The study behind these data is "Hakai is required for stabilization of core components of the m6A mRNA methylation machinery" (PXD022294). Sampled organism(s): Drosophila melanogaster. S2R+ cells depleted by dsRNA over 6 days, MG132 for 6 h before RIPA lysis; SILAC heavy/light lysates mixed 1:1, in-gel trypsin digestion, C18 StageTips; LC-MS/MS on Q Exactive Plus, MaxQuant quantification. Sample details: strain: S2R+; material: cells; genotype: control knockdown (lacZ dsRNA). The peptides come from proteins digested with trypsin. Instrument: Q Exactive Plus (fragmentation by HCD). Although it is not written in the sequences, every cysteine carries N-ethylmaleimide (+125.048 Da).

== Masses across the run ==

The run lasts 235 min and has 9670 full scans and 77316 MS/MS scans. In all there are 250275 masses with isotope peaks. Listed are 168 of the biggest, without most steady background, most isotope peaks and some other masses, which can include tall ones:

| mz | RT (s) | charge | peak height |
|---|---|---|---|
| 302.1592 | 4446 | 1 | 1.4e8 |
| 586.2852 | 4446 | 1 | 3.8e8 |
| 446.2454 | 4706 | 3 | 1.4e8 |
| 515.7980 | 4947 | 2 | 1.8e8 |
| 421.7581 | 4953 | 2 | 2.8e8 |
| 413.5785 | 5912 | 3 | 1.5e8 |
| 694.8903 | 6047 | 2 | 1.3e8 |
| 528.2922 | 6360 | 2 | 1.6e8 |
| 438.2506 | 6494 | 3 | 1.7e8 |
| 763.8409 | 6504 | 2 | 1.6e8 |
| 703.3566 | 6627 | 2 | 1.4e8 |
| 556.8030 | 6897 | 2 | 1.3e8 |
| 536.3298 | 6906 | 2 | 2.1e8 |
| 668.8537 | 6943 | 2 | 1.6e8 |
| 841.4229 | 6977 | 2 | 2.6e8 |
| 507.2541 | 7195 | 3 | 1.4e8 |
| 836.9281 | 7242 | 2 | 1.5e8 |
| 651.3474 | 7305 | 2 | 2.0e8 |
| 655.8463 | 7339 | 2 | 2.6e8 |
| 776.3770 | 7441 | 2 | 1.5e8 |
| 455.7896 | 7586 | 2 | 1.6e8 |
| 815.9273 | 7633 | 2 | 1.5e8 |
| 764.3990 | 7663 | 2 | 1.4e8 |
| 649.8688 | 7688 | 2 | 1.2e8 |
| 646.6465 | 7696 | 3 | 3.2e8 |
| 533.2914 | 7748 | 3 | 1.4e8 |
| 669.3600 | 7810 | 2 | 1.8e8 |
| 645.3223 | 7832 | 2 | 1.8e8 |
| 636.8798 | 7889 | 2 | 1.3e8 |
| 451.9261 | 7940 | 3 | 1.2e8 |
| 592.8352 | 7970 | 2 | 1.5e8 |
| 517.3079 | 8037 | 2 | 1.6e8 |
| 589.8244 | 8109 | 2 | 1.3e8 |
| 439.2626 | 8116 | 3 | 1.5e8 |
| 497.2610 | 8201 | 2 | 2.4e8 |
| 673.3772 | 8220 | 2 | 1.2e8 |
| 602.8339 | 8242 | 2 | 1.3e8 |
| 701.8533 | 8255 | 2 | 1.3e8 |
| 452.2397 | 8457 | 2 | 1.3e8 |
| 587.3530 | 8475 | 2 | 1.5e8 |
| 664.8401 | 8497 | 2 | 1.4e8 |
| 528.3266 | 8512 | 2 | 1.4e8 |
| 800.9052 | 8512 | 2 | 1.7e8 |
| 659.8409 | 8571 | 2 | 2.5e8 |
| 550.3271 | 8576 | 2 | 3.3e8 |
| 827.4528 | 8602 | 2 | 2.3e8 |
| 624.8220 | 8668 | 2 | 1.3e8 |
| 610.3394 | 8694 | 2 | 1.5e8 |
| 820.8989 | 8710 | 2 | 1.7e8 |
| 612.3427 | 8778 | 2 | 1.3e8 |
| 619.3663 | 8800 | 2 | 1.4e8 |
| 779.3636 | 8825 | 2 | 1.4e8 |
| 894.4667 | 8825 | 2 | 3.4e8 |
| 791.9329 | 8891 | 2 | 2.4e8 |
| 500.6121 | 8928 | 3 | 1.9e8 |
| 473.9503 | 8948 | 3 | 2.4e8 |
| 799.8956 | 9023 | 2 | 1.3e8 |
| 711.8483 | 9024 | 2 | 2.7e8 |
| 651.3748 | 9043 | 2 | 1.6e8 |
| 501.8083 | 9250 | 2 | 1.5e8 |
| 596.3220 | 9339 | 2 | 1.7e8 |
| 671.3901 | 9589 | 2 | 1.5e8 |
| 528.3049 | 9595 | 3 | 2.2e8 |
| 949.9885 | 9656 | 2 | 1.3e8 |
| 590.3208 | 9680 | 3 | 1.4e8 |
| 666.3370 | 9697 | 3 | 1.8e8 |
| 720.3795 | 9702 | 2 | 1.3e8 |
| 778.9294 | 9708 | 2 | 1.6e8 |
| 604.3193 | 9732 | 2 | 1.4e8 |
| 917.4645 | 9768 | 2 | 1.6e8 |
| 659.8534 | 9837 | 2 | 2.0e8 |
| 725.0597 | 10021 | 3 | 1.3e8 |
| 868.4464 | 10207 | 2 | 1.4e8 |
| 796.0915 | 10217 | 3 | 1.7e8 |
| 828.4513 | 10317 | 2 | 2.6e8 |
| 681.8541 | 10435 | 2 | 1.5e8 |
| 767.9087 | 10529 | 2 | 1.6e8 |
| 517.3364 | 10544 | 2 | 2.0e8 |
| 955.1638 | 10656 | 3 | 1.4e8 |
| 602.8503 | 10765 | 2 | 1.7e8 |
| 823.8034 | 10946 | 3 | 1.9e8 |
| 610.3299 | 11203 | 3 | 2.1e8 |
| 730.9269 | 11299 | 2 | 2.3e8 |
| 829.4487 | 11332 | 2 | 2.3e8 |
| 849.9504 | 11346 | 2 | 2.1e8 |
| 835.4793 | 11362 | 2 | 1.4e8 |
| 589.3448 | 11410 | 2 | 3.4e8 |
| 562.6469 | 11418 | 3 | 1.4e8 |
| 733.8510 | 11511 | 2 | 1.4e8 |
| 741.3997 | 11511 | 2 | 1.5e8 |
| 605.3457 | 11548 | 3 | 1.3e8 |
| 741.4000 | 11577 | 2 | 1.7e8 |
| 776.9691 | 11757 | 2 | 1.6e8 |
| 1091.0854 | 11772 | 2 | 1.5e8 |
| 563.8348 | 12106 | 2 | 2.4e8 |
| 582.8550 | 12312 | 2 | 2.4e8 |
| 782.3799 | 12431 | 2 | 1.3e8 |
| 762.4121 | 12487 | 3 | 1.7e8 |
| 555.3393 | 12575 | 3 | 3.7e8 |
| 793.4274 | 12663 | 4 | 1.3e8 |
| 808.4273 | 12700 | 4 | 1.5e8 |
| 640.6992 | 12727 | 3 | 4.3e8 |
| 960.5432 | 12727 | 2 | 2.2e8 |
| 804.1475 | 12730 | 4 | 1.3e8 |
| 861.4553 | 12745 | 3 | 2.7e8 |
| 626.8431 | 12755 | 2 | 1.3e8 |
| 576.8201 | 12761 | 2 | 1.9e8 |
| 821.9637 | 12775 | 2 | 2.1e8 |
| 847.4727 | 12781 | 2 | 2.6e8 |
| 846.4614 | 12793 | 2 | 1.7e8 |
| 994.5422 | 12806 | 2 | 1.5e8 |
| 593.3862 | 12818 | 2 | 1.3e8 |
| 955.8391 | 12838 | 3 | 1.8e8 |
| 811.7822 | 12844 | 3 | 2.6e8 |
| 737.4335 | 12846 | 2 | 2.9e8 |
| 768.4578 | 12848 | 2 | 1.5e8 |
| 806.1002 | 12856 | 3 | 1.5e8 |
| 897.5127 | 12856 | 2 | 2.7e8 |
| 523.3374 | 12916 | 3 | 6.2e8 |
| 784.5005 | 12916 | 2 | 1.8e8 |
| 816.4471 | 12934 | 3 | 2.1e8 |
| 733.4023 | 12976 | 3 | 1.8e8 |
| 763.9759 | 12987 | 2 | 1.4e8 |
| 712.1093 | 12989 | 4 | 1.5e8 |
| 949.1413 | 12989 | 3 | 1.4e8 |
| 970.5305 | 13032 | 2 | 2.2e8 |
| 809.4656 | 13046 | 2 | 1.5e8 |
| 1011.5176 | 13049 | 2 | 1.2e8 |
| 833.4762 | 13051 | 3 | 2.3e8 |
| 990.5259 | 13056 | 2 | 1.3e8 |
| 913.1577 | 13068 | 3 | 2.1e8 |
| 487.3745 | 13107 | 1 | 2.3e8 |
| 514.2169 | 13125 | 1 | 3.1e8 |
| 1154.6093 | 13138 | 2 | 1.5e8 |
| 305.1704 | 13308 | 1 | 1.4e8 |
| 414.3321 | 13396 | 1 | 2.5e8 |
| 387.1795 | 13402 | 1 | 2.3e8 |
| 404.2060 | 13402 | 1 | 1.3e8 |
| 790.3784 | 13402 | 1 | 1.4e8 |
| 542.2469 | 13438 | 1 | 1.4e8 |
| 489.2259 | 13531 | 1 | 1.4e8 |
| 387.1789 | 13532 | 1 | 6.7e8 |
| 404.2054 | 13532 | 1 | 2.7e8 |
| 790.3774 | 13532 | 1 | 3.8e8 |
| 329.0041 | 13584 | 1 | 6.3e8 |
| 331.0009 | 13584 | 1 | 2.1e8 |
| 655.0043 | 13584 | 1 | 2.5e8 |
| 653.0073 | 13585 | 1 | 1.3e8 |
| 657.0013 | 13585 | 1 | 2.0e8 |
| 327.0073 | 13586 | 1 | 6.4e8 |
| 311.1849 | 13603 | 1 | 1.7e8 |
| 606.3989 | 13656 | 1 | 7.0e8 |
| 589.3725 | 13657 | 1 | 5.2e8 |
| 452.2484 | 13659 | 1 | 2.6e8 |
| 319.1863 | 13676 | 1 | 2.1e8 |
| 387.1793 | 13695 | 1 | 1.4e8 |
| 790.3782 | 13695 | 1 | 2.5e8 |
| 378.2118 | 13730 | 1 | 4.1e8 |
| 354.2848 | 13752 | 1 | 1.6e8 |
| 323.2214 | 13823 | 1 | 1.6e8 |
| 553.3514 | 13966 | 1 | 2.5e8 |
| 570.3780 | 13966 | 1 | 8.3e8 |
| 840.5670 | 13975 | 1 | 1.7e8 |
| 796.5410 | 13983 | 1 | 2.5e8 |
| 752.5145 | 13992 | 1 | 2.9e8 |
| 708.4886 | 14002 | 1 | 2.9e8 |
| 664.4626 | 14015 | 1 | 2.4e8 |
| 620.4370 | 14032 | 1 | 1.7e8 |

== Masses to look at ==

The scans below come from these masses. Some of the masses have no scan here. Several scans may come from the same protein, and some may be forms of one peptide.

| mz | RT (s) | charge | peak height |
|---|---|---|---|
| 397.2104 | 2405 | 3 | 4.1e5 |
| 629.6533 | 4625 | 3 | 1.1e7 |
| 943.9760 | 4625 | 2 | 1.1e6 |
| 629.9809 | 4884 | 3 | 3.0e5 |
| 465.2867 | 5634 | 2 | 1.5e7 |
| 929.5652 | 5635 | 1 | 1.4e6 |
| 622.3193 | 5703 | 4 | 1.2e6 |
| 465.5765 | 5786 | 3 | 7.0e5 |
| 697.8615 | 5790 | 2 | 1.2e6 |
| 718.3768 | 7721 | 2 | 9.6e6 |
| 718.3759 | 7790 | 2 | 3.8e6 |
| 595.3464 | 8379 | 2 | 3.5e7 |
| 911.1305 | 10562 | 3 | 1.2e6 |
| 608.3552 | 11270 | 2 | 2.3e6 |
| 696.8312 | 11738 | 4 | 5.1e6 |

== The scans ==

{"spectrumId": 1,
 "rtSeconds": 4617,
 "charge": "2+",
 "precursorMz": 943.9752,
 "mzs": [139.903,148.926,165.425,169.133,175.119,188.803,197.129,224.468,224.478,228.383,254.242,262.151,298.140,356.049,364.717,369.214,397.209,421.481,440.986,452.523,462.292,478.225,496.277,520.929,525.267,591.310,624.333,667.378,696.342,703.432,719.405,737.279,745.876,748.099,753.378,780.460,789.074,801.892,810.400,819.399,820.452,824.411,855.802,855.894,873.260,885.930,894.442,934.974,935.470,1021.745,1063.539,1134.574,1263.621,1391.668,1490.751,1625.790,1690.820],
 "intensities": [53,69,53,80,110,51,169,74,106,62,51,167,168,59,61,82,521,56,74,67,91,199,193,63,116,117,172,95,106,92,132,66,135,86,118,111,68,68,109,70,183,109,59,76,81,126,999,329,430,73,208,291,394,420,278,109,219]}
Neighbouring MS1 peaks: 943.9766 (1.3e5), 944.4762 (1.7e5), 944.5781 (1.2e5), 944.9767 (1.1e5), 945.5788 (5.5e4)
Top hit: VPAEVQEANETKLSESR
Probability: 99%
Source protein: Valine--tRNA ligase (ValRS, Q960E6)
Peak identities:
169.13	a2
175.12	y1
197.13	b2
262.15	y2
298.14	int PAE
369.21	a4
397.21	b4
478.23	y4
496.28	b5
525.27	int PAEVQ
591.31	y5
624.33	b6
696.34	y12^2
719.41	y6
745.88	y13^2
753.38	b7
801.89	y14-17^2
810.40	y14^2
820.45	y7
824.41	b8
885.93	y16-17^2
894.44	y16^2
934.97	precursor-18^2
935.47	precursor-17^2
1063.54	y9
1134.57	y10
1263.62	y11
1391.67	y12
1490.75	y13
1625.79	b15
1690.82	y15

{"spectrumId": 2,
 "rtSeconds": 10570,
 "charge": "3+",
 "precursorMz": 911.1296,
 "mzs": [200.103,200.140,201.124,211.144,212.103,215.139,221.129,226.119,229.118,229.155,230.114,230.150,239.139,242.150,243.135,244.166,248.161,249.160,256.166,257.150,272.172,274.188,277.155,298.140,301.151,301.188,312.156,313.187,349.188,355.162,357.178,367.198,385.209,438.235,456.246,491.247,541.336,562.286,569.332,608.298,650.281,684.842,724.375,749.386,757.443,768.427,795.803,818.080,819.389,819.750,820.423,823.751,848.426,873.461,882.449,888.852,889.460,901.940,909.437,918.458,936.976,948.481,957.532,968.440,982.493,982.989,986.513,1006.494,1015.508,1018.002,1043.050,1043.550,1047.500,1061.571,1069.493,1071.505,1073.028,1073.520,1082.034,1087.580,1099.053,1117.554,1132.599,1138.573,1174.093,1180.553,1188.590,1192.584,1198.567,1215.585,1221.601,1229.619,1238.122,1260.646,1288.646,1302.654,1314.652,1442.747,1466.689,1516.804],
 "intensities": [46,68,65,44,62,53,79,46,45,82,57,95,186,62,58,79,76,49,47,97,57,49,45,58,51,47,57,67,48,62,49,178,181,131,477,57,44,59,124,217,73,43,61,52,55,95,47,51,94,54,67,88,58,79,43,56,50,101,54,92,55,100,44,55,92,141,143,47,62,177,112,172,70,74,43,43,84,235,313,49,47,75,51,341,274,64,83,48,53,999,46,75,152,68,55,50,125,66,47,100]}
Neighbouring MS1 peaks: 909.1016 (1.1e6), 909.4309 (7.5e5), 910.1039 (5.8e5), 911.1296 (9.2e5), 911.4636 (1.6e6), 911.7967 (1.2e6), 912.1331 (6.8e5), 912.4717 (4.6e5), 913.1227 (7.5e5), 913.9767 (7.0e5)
Top hit: (ac)-LTQAIQAADYATKVPAEVQEANETK
Probability: 80%
Source protein: Valine--tRNA ligase (ValRS, Q960E6), if the peptide is right
Peak identities:
200.10	int QA
201.12	int EV-28
212.10	int TQ-18
229.12	int EV
229.16	a2
230.11	int TQ
230.15	y2-18
239.14	b2-18
242.15	int IQ
248.16	y2
257.15	b2
298.14	int PAE
301.15	int TQA
301.19	int ATK
313.19	int QAI
357.18	int EVQ
367.20	b3-18
385.21	b3
438.24	b4-18
456.25	b4
491.25	y4
541.34	a5
562.29	y5
569.33	b5
608.30	y11^2
768.43	b7
819.39	y7
889.46	y16^2
918.46	y8
982.49	y18^2
982.99	y18^2+i
1018.00	y19^2
1047.50	y9
1073.03	y20-18^2
1073.52	y20-17^2
1082.03	y20^2
1117.55	b10
1138.57	y21^2
1174.09	y22^2
1188.59	b11
1198.57	y11-17
1215.59	y11
1229.62	y23-17^2
1238.12	y23^2
1288.65	y24^2
1314.65	y12
1442.75	y13
1516.80	b14

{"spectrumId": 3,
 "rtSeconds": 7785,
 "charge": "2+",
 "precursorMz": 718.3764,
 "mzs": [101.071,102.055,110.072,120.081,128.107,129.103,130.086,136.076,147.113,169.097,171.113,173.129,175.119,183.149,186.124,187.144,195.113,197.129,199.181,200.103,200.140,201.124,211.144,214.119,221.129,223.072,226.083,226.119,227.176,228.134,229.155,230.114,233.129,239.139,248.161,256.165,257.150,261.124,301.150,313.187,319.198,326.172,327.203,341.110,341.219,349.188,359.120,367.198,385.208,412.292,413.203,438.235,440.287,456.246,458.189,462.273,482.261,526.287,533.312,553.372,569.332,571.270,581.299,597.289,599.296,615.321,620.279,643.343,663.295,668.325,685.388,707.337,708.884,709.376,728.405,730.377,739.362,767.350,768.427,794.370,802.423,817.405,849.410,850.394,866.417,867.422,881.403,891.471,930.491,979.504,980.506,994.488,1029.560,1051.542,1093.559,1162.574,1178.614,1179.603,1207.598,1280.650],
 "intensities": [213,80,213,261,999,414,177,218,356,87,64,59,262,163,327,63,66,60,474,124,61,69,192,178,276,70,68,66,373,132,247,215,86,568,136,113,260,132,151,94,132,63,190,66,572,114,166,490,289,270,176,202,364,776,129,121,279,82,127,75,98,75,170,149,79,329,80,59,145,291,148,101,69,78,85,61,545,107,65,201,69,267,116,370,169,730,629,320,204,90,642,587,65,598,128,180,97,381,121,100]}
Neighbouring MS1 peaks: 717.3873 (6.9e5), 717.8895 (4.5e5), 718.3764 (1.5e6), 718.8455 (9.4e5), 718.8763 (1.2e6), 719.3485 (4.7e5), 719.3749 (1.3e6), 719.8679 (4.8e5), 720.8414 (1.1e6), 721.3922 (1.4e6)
Top hit: (ac)-LTQAIQAADYATK
Probability: 85%
Source protein: Valine--tRNA ligase (ValRS, Q960E6)
Peak identities:
101.07	imm. Q
128.11	a1
129.10	y1-18
130.09	y1-17
136.08	imm. Y
147.11	y1
200.10	int QA
229.16	a2
230.11	int TQ
239.14	b2-18
248.16	y2
257.15	b2
301.15	int TQA
313.19	int QAI
319.20	y3
367.20	b3-18
385.21	b3
438.24	b4-18
456.25	b4
482.26	y4
569.33	b5
581.30	y11-18^2
597.29	y5
668.33	y6
709.38	precursor-18^2
739.36	y7
768.43	b7
849.41	y8-18
850.39	y8-17
867.42	y8
980.51	y9
1051.54	y10
1162.57	y11-17
1179.60	y11
1280.65	y12

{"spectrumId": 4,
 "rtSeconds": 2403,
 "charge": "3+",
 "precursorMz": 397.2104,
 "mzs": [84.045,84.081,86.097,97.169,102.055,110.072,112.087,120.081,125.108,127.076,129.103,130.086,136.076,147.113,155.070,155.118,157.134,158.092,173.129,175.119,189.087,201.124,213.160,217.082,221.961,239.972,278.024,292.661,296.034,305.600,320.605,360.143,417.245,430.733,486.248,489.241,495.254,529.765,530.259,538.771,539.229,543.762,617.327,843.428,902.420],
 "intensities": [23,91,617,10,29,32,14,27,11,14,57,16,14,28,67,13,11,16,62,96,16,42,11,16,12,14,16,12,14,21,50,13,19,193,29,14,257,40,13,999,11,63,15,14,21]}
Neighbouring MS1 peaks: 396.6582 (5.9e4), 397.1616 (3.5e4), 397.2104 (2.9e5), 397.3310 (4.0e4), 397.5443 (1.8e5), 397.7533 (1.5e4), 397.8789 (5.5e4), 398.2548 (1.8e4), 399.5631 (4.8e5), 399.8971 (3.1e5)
Top hit: LSESRAEIER
Probability: 99%
Source protein: Valine--tRNA ligase (ValRS, Q960E6)
Peak identities:
84.05	imm. E-18
86.10	imm. L/I
102.06	imm. E
112.09	imm. R-17
158.09	y1-17
173.13	a2
175.12	y1
189.09	int SE-28
201.12	b2
217.08	int SE
417.25	y3
430.73	y7^2
486.25	y8-18^2
495.25	y8^2
529.77	y9-18^2
530.26	y9-17^2
538.77	y9^2
617.33	y5
843.43	y7-17

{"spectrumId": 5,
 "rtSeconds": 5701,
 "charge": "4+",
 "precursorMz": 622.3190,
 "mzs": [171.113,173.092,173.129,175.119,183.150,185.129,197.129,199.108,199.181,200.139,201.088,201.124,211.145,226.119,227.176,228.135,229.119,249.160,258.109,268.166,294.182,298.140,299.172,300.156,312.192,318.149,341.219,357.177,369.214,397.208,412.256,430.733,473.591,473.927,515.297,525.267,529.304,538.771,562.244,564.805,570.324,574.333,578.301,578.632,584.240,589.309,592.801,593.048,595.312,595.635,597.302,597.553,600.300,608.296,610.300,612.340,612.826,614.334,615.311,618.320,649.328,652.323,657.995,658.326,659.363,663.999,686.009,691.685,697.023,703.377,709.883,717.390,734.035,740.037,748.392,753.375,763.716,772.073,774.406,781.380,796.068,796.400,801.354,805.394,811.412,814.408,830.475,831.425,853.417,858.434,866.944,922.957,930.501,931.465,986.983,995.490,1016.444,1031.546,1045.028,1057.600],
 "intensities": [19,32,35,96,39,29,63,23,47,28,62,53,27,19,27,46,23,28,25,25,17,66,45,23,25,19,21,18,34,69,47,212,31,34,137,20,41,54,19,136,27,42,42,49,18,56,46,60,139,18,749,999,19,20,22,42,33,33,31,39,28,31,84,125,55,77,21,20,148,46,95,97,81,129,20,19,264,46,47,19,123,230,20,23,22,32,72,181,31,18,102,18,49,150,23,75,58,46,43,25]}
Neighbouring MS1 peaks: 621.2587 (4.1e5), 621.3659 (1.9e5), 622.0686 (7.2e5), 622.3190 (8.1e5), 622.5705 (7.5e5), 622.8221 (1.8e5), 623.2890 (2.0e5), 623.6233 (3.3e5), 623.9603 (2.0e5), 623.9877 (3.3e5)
Top hit: VPAEVQEANETKLSESRAEIER picked at isotope +1
Probability: 99%
Source protein: Valine--tRNA ligase (ValRS, Q960E6)
Peak identities:
175.12	y1
197.13	b2
268.17	b3
298.14	int PAE
300.16	int AEV
357.18	int EVQ
369.21	a4
397.21	b4
430.73	y7^2
473.59	y12^3
473.93	y12^3+i
525.27	int PAEVQ
538.77	y9^2
578.30	y15^3
578.63	y15^3+i
595.31	y10^2
597.30	y21^4
597.55	y21^4+i
600.30	y5-17
659.36	y11^2
664.00	y17^3
697.02	y18^3
709.88	y12^2
740.04	y19^3
753.38	b7
763.72	y20^3
774.41	y13^2
796.07	y21^3
796.40	y21^3+i
831.43	y14^2
858.43	y15-17^2
866.94	y15^2
922.96	y16-17^2
931.47	y16^2
986.98	y17-17^2
995.49	y17^2
1045.03	y18^2

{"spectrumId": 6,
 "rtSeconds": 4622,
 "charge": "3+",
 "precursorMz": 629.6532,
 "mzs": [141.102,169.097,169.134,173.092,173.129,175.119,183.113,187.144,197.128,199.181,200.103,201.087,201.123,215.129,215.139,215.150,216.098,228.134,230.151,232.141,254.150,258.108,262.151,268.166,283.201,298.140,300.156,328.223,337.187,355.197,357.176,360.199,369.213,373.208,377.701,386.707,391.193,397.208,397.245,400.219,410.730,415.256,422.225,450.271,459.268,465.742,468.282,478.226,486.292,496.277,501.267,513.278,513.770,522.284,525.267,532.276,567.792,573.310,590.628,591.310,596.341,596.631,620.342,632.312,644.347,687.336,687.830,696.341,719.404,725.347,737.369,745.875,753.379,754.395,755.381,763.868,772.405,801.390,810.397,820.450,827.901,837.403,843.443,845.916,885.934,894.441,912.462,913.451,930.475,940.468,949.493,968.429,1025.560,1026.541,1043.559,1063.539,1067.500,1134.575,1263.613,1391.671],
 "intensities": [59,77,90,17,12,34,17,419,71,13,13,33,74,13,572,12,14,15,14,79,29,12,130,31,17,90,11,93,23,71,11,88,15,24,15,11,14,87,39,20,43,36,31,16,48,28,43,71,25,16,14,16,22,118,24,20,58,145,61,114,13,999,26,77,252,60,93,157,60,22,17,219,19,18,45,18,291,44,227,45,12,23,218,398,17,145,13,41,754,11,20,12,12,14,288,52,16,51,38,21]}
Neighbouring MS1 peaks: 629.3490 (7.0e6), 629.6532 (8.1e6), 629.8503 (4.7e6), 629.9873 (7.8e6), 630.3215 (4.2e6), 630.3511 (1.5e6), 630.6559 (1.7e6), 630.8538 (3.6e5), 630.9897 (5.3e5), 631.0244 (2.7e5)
Same neutral mass as scan 1, at another charge and at about the same time. Recurring here: scan 1's y9, y10, y11, y12, y12^2, y13^2, y14^2 and y16^2.
Top hit: VPAEVQEANETKLSESR
Probability: 99%
Source protein: Valine--tRNA ligase (ValRS, Q960E6)
Peak identities:
169.13	a2
175.12	y1
197.13	b2
262.15	y2
268.17	b3
298.14	int PAE
300.16	int AEV
357.18	int EVQ
369.21	a4
391.19	y3
397.21	b4
410.73	y7^2
468.28	a5
478.23	y4
496.28	b5
525.27	int PAEVQ
532.28	y9^2
567.79	y10^2
591.31	y5
596.63	y16^3
632.31	y11^2
687.34	y12-18^2
687.83	y12-17^2
696.34	y12^2
719.40	y6
737.37	y13-17^2
745.88	y13^2
753.38	b7
801.39	y14-18^2
810.40	y14^2
820.45	y7
837.40	y15-17^2
845.92	y15^2
885.93	y16-17^2
894.44	y16^2
949.49	y8
1063.54	y9
1067.50	b10
1134.58	y10
1263.61	y11
1391.67	y12
Likely co-fragmented peptide: TLISAQANVQGR/2 at m/z 629.35, with b2 215.14, y2 232.14, b3 328.22, y3 360.20, b4 415.26, y4 459.27, b5 486.29, y5 573.31, y6 644.35, y7 772.41, y8 843.44, y9 930.48, y10 1043.56

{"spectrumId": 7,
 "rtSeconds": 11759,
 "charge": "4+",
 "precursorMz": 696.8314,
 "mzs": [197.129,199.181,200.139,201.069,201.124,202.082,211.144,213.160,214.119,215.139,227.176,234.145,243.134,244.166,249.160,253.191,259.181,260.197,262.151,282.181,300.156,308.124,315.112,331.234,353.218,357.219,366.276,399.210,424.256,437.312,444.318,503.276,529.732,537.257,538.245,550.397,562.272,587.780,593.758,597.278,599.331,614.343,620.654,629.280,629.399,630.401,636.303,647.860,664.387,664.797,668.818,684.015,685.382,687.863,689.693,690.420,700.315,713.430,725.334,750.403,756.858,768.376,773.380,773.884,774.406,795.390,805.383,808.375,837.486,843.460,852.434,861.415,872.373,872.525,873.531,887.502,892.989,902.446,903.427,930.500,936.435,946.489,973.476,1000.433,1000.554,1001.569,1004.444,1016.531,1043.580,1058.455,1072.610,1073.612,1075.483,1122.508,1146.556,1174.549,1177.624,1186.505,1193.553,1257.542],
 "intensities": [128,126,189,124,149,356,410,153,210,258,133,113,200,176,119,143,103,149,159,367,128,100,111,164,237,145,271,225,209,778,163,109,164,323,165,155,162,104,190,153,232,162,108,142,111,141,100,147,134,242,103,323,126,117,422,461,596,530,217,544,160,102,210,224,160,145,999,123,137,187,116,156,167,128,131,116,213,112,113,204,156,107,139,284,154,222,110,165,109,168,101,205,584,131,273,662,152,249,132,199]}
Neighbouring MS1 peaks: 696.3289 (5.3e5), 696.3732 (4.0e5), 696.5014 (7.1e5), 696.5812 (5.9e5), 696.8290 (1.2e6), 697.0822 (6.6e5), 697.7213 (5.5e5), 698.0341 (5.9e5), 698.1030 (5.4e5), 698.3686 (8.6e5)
Top hit: none found

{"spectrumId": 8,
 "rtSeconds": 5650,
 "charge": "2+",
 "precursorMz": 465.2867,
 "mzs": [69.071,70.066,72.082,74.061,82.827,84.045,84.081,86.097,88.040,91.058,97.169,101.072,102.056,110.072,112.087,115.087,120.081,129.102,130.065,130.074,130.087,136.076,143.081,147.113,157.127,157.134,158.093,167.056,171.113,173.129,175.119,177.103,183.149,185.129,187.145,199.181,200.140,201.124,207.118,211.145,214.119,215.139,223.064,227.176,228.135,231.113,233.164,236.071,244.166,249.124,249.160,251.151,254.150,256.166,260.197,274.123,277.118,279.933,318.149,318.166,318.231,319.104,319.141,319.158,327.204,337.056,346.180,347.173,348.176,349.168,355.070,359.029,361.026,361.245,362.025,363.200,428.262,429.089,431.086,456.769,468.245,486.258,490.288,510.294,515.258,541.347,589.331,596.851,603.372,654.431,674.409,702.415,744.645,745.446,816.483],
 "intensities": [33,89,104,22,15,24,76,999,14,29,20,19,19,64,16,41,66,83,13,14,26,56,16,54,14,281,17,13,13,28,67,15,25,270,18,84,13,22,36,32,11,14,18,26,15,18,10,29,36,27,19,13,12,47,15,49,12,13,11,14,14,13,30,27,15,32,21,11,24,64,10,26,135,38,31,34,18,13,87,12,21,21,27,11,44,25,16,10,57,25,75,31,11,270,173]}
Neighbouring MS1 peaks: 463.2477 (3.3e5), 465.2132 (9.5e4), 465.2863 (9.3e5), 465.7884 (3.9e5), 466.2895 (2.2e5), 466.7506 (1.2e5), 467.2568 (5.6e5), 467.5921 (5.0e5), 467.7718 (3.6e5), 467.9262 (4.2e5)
Top hit: IAAAIETLK
Probability: 99%
Source protein: Valine--tRNA ligase (ValRS, Q960E6)
Peak identities:
74.06	imm. T
84.05	imm. E-18
84.08	imm. K-17
86.10	imm. L/I
102.06	imm. E
115.09	int AA-28
129.10	y1-18
130.09	y1-17
143.08	int AA
147.11	y1
157.13	a2
185.13	b2
187.15	int TL-28
214.12	int AAA
215.14	int TL
256.17	b3
260.20	y2
327.20	b4
361.25	y3
456.77	precursor-17^2
490.29	y4
603.37	y5
674.41	y6
745.45	y7
816.48	y8

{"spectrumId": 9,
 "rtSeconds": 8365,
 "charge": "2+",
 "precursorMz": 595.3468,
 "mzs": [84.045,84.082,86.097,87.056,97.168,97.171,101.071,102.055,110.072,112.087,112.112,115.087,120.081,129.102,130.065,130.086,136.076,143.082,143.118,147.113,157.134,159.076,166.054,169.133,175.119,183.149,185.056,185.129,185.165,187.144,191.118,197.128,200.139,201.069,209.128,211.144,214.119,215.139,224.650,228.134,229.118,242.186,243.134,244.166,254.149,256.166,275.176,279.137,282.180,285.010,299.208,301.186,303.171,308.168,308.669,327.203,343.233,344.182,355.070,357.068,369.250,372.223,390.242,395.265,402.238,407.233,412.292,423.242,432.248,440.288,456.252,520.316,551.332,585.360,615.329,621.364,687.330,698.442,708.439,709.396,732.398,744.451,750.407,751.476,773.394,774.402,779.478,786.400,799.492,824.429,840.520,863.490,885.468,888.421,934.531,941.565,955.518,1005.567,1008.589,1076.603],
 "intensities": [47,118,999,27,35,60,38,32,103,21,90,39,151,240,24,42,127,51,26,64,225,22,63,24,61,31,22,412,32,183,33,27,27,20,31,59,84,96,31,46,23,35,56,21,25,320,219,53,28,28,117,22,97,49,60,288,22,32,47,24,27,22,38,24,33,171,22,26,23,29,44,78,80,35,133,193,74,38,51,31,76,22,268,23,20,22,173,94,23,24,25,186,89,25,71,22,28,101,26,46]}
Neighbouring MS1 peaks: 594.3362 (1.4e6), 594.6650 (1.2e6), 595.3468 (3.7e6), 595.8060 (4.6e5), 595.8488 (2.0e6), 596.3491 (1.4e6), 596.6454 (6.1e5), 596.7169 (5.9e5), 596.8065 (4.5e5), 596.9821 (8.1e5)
Compared with scan 8, the neutral mass is about 260.12 Da heavier. Recurring here: scan 8's b2, b3 and b4. Moved by the same mass: that scan's y1 to 407.23 (y3 here), y2 to 520.32 (y4 here), y3 to 621.36 (y5 here), y4 to 750.41 (y6 here), y5 to 863.49 (y7 here).
Top hit: IAAAIETLKLM(ox)
Probability: 99%
Source protein: Valine--tRNA ligase (ValRS, Q960E6)
Peak identities:
84.05	imm. E-18
84.08	imm. K-17
86.10	imm. L/I
102.06	imm. E
115.09	int AA-28
143.08	int AA
157.13	a2
166.05	y1
185.13	b2
214.12	int AAA
215.14	y2-64
242.19	int LK
243.13	int IE
256.17	b3
279.14	y2
299.21	a4
327.20	b4
343.23	y3-64
344.18	int IET
407.23	y3
412.29	a5
423.24	y7-18^2
432.25	y7^2
440.29	b5
520.32	y4
621.36	y5
732.40	y6-18
750.41	y6
799.49	y7-64
863.49	y7
934.53	y8
941.57	y9-64
1005.57	y9
1076.60	y10

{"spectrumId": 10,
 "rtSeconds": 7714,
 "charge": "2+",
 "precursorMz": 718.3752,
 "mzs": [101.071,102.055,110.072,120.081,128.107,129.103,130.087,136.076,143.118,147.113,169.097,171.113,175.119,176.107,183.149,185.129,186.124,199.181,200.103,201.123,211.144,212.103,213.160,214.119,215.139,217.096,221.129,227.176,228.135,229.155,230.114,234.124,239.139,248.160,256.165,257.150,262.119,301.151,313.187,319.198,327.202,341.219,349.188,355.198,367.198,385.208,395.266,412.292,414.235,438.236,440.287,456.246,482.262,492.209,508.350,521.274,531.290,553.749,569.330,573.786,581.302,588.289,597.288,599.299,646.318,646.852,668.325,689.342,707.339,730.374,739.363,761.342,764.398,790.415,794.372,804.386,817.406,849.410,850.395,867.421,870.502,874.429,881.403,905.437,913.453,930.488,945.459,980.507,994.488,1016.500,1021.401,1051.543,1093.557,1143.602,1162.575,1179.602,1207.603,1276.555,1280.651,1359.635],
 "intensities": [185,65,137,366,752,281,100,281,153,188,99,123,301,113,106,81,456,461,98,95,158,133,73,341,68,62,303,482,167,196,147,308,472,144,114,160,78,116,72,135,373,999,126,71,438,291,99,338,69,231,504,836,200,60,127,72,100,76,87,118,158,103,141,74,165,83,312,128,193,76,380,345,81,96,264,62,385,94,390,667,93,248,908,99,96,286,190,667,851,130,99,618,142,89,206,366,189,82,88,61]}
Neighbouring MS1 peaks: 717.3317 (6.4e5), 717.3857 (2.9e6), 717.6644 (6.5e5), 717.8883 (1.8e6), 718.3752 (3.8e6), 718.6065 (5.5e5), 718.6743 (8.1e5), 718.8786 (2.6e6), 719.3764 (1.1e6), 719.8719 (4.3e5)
Same precursor as scan 3. The peaks in common include that scan's y5, y6, y7, y8, y9, y10, y11 and y12.
Top hit: (ac)-LTQAIQAADYATK
Probability: 85%
Source protein: Valine--tRNA ligase (ValRS, Q960E6)
Peak identities:
101.07	imm. Q
128.11	a1
129.10	y1-18
130.09	y1-17
136.08	imm. Y
147.11	y1
229.16	a2
239.14	b2-18
248.16	y2
257.15	b2
301.15	int TQA
313.19	int QAI
319.20	y3
367.20	b3-18
385.21	b3
414.24	int TQAI
438.24	b4-18
456.25	b4
482.26	y4
569.33	b5
581.30	y11-18^2
597.29	y5
668.33	y6
739.36	y7
849.41	y8-18
850.40	y8-17
867.42	y8
980.51	y9
1051.54	y10
1162.58	y11-17
1179.60	y11
1280.65	y12

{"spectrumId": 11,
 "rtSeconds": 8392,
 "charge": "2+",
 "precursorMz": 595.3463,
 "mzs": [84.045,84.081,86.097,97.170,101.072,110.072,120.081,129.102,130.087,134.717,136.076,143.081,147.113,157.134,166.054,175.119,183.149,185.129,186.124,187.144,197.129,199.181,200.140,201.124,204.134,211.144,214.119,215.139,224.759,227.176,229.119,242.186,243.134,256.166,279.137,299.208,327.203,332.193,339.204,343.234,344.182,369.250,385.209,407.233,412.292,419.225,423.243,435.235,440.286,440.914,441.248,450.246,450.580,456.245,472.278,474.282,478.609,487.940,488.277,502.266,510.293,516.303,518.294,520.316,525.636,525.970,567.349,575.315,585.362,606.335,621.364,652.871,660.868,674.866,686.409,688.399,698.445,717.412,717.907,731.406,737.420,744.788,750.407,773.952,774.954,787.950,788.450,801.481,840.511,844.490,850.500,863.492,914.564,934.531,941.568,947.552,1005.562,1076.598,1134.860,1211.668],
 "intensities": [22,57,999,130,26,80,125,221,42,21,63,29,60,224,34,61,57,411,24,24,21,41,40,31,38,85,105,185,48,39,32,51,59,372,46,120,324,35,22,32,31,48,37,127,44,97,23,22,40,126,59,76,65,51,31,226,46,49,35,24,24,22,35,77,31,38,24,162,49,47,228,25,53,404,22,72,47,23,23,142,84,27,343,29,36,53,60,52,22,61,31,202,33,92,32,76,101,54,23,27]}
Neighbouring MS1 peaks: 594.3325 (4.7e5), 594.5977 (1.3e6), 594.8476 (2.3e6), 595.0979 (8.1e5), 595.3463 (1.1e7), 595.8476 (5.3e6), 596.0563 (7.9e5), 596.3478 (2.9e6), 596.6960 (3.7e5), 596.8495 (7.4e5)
The same precursor as scan 9 and at about the same time. Recurring here: that scan's y3, y4, y5, y6, y7, y8, y9 and y10.
Top hit: IAAAIETLKLM(ox)
Probability: 99%
Source protein: Valine--tRNA ligase (ValRS, Q960E6)
Peak identities:
84.05	imm. E-18
84.08	imm. K-17
86.10	imm. L/I
143.08	int AA
157.13	a2
166.05	y1
185.13	b2
214.12	int AAA
215.14	y2-64
242.19	int LK
243.13	int IE
256.17	b3
279.14	y2
299.21	a4
327.20	b4
343.23	y3-64
344.18	int IET
385.21	int AAIE
407.23	y3
412.29	a5
423.24	y7-18^2
440.29	b5
472.28	int ETLK
520.32	y4
621.36	y5
686.41	y6-64
750.41	y6
863.49	y7
934.53	y8
941.57	y9-64
1005.56	y9
1076.60	y10

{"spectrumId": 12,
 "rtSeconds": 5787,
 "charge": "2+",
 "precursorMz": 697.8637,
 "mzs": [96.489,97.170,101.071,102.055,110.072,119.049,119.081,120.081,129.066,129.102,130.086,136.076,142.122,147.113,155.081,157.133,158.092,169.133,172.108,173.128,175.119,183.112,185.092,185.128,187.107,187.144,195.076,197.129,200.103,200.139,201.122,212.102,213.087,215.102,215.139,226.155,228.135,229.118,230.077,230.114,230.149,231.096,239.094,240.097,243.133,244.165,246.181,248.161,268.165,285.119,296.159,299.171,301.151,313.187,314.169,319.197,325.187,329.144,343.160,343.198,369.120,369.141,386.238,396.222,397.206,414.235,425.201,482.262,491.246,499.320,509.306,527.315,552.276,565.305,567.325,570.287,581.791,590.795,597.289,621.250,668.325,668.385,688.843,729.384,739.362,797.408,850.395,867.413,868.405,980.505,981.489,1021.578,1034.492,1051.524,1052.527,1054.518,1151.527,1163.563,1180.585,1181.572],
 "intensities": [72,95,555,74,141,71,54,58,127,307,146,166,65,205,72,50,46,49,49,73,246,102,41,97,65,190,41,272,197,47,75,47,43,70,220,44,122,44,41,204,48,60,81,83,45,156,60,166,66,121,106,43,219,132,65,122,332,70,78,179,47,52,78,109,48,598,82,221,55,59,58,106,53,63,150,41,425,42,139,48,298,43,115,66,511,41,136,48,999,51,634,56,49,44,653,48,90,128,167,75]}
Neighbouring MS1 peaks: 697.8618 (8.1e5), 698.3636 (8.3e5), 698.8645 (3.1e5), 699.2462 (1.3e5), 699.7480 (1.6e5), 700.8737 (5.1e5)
Relative to scan 10, this peptide measures about 41.02 Da lighter. Shared peaks include scan 10's y1, y2, y3, y4, y5, y6 and y7.
Top hit: LTQAIQ(deam)AADYATK
Probability: 99%
Source protein: Valine--tRNA ligase (ValRS, Q960E6)
Peak identities:
101.07	imm. Q
129.10	y1-18
130.09	y1-17
136.08	imm. Y
147.11	y1
157.13	int AI-28
172.11	int QA-28
185.13	int AI
187.14	a2
197.13	b2-18
200.10	int QA
212.10	int TQ-18
215.14	b2
230.11	int TQ
230.15	y2-18
243.13	int IQ(deam)
248.16	y2
301.15	int TQA
313.19	int QAI
314.17	int AIQ(deam)
319.20	y3
325.19	b3-18
343.20	b3
386.24	a4
396.22	b4-18
397.21	b4-17
414.24	b4
482.26	y4
491.25	y9^2
509.31	b5-18
527.32	b5
581.79	y11-18^2
590.80	y11^2
597.29	y5
668.33	y6
739.36	y7
850.40	y8-18
868.41	y8
981.49	y9
1052.53	y10
1163.56	y11-17
1180.59	y11

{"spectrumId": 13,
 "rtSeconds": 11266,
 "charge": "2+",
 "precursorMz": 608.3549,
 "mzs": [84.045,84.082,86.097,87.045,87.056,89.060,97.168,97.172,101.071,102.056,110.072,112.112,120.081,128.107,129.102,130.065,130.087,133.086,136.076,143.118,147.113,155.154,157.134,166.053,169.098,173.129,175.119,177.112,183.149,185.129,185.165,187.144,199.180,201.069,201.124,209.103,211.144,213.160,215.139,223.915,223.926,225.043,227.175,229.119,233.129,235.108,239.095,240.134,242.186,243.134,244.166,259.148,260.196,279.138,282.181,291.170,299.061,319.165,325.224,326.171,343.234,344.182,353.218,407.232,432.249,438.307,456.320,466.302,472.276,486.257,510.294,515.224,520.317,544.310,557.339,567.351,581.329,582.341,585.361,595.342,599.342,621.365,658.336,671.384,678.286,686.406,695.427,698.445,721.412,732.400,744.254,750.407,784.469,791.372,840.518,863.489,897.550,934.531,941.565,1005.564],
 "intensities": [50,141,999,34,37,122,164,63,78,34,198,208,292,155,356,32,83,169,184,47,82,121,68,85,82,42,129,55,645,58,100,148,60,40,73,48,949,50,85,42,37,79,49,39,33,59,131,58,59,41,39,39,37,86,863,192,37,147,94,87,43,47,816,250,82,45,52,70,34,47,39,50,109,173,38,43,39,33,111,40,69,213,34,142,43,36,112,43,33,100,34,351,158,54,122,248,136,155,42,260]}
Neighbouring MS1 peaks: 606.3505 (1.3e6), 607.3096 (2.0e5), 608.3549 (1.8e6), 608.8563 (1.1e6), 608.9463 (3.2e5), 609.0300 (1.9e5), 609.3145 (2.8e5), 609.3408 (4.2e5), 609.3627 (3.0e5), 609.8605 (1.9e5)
Relative to scan 9, this peptide measures about 26.02 Da heavier. Shared peaks include that scan's y3, y4, y5, y6, y7, y7^2, y8 and y9. Shifted by that mass: scan 9's b2 to 211.14, b3 to 282.18, b4 to 353.22, b5 to 466.30.
Top hit: (+26)-IAAAIETLKLM(ox)
Probability: 90%
Source protein: Valine--tRNA ligase (ValRS, Q960E6)
Peak identities:
84.05	imm. E-18
84.08	imm. K-17
86.10	imm. L/I
102.06	imm. E
112.11	a1
157.13	int AI-28
166.05	y1
183.15	a2
185.13	int AI
211.14	b2
215.14	y2-64
242.19	int LK
243.13	int IE
279.14	y2
282.18	b3
325.22	a4
326.17	int IET-18
343.23	y3-64
344.18	int IET
353.22	b4
407.23	y3
432.25	y7^2
438.31	a5
456.32	y4-64
466.30	b5
472.28	int ETLK
520.32	y4
567.35	a6
595.34	b6
621.37	y5
686.41	y6-64
732.40	y6-18
750.41	y6
863.49	y7
934.53	y8
941.57	y9-64
1005.56	y9

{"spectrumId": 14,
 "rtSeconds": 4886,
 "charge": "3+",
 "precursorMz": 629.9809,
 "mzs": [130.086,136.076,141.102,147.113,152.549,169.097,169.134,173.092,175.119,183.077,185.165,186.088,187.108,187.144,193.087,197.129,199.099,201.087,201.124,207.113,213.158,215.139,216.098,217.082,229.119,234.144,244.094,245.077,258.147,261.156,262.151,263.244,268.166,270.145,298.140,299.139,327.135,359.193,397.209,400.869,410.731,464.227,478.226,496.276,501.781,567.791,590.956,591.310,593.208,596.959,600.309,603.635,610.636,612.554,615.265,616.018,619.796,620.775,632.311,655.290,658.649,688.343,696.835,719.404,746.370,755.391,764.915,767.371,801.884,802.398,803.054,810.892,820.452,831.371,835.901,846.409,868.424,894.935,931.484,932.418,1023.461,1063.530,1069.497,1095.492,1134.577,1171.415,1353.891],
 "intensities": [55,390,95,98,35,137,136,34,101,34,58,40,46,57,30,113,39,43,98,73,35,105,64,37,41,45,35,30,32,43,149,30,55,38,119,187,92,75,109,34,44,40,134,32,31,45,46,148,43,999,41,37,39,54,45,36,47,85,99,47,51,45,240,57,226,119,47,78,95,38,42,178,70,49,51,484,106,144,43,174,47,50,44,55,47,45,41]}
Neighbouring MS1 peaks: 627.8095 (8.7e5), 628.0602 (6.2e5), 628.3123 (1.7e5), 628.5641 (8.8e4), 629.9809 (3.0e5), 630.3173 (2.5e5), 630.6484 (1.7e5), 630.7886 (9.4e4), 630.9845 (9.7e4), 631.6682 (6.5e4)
Compared with scan 6, this peptide measures about 0.98 Da heavier. Shared peaks include that scan's y5, y6, y7, y7^2, y9, y10, y10^2 and y11^2. Moved by the same mass, divided by the ion's charge: that scan's y12^2 to 696.84, y13^2 to 746.37, y14^2 to 810.89, y15^2 to 846.41, y16^2 to 894.94.
Top hit: VPAEVQ(deam)EANETKLSESR
Probability: 99%
Source protein: Valine--tRNA ligase (ValRS, Q960E6)
Peak identities:
169.13	a2
175.12	y1
197.13	b2
262.15	y2
268.17	b3
298.14	int PAE
359.19	int ETK
397.21	b4
410.73	y7^2
478.23	y4
496.28	b5
567.79	y10^2
591.31	y5
596.96	y16^3
632.31	y11^2
655.29	int PAEVQ(deam)E
696.84	y12^2
719.40	y6
746.37	y13^2
801.88	y14-18^2
810.89	y14^2
820.45	y7
846.41	y15^2
894.94	y16^2
931.48	y8-18
1063.53	y9
1134.58	y10

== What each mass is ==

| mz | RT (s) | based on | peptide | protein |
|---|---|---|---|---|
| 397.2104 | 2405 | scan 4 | LSESRAEIER | ValRS |
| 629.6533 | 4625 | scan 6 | VPAEVQEANETKLSESR | ValRS |
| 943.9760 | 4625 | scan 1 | VPAEVQEANETKLSESR | ValRS |
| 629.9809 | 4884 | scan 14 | VPAEVQ(deam)EANETKLSESR | ValRS |
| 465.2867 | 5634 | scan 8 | IAAAIETLK | ValRS |
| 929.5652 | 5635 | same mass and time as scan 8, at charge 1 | IAAAIETLK | ValRS |
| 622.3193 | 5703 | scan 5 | VPAEVQEANETKLSESRAEIER picked at isotope +1 | ValRS |
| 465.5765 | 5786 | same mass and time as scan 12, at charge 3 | LTQAIQ(deam)AADYATK | ValRS |
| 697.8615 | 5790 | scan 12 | LTQAIQ(deam)AADYATK | ValRS |
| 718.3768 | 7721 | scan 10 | (ac)-LTQAIQAADYATK | ValRS |
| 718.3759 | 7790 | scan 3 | (ac)-LTQAIQAADYATK | ValRS |
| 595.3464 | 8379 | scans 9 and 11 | IAAAIETLKLM(ox) | ValRS |
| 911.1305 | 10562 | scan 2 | (ac)-LTQAIQAADYATKVPAEVQEANETK (uncertain) | ValRS, if the peptide is right |
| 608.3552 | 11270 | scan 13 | (+26)-IAAAIETLKLM(ox) | ValRS |
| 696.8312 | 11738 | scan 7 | not assigned | - |

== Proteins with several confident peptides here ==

- Scans 1, 3, 4, 5, 6, 8, 9, 10, 11, 12, 13 and 14: 6 peptides of Valine--tRNA ligase (ValRS, Q960E6). These scans cover residues 1004-1049 of its 1049 residues. Scan 2 may belong here too.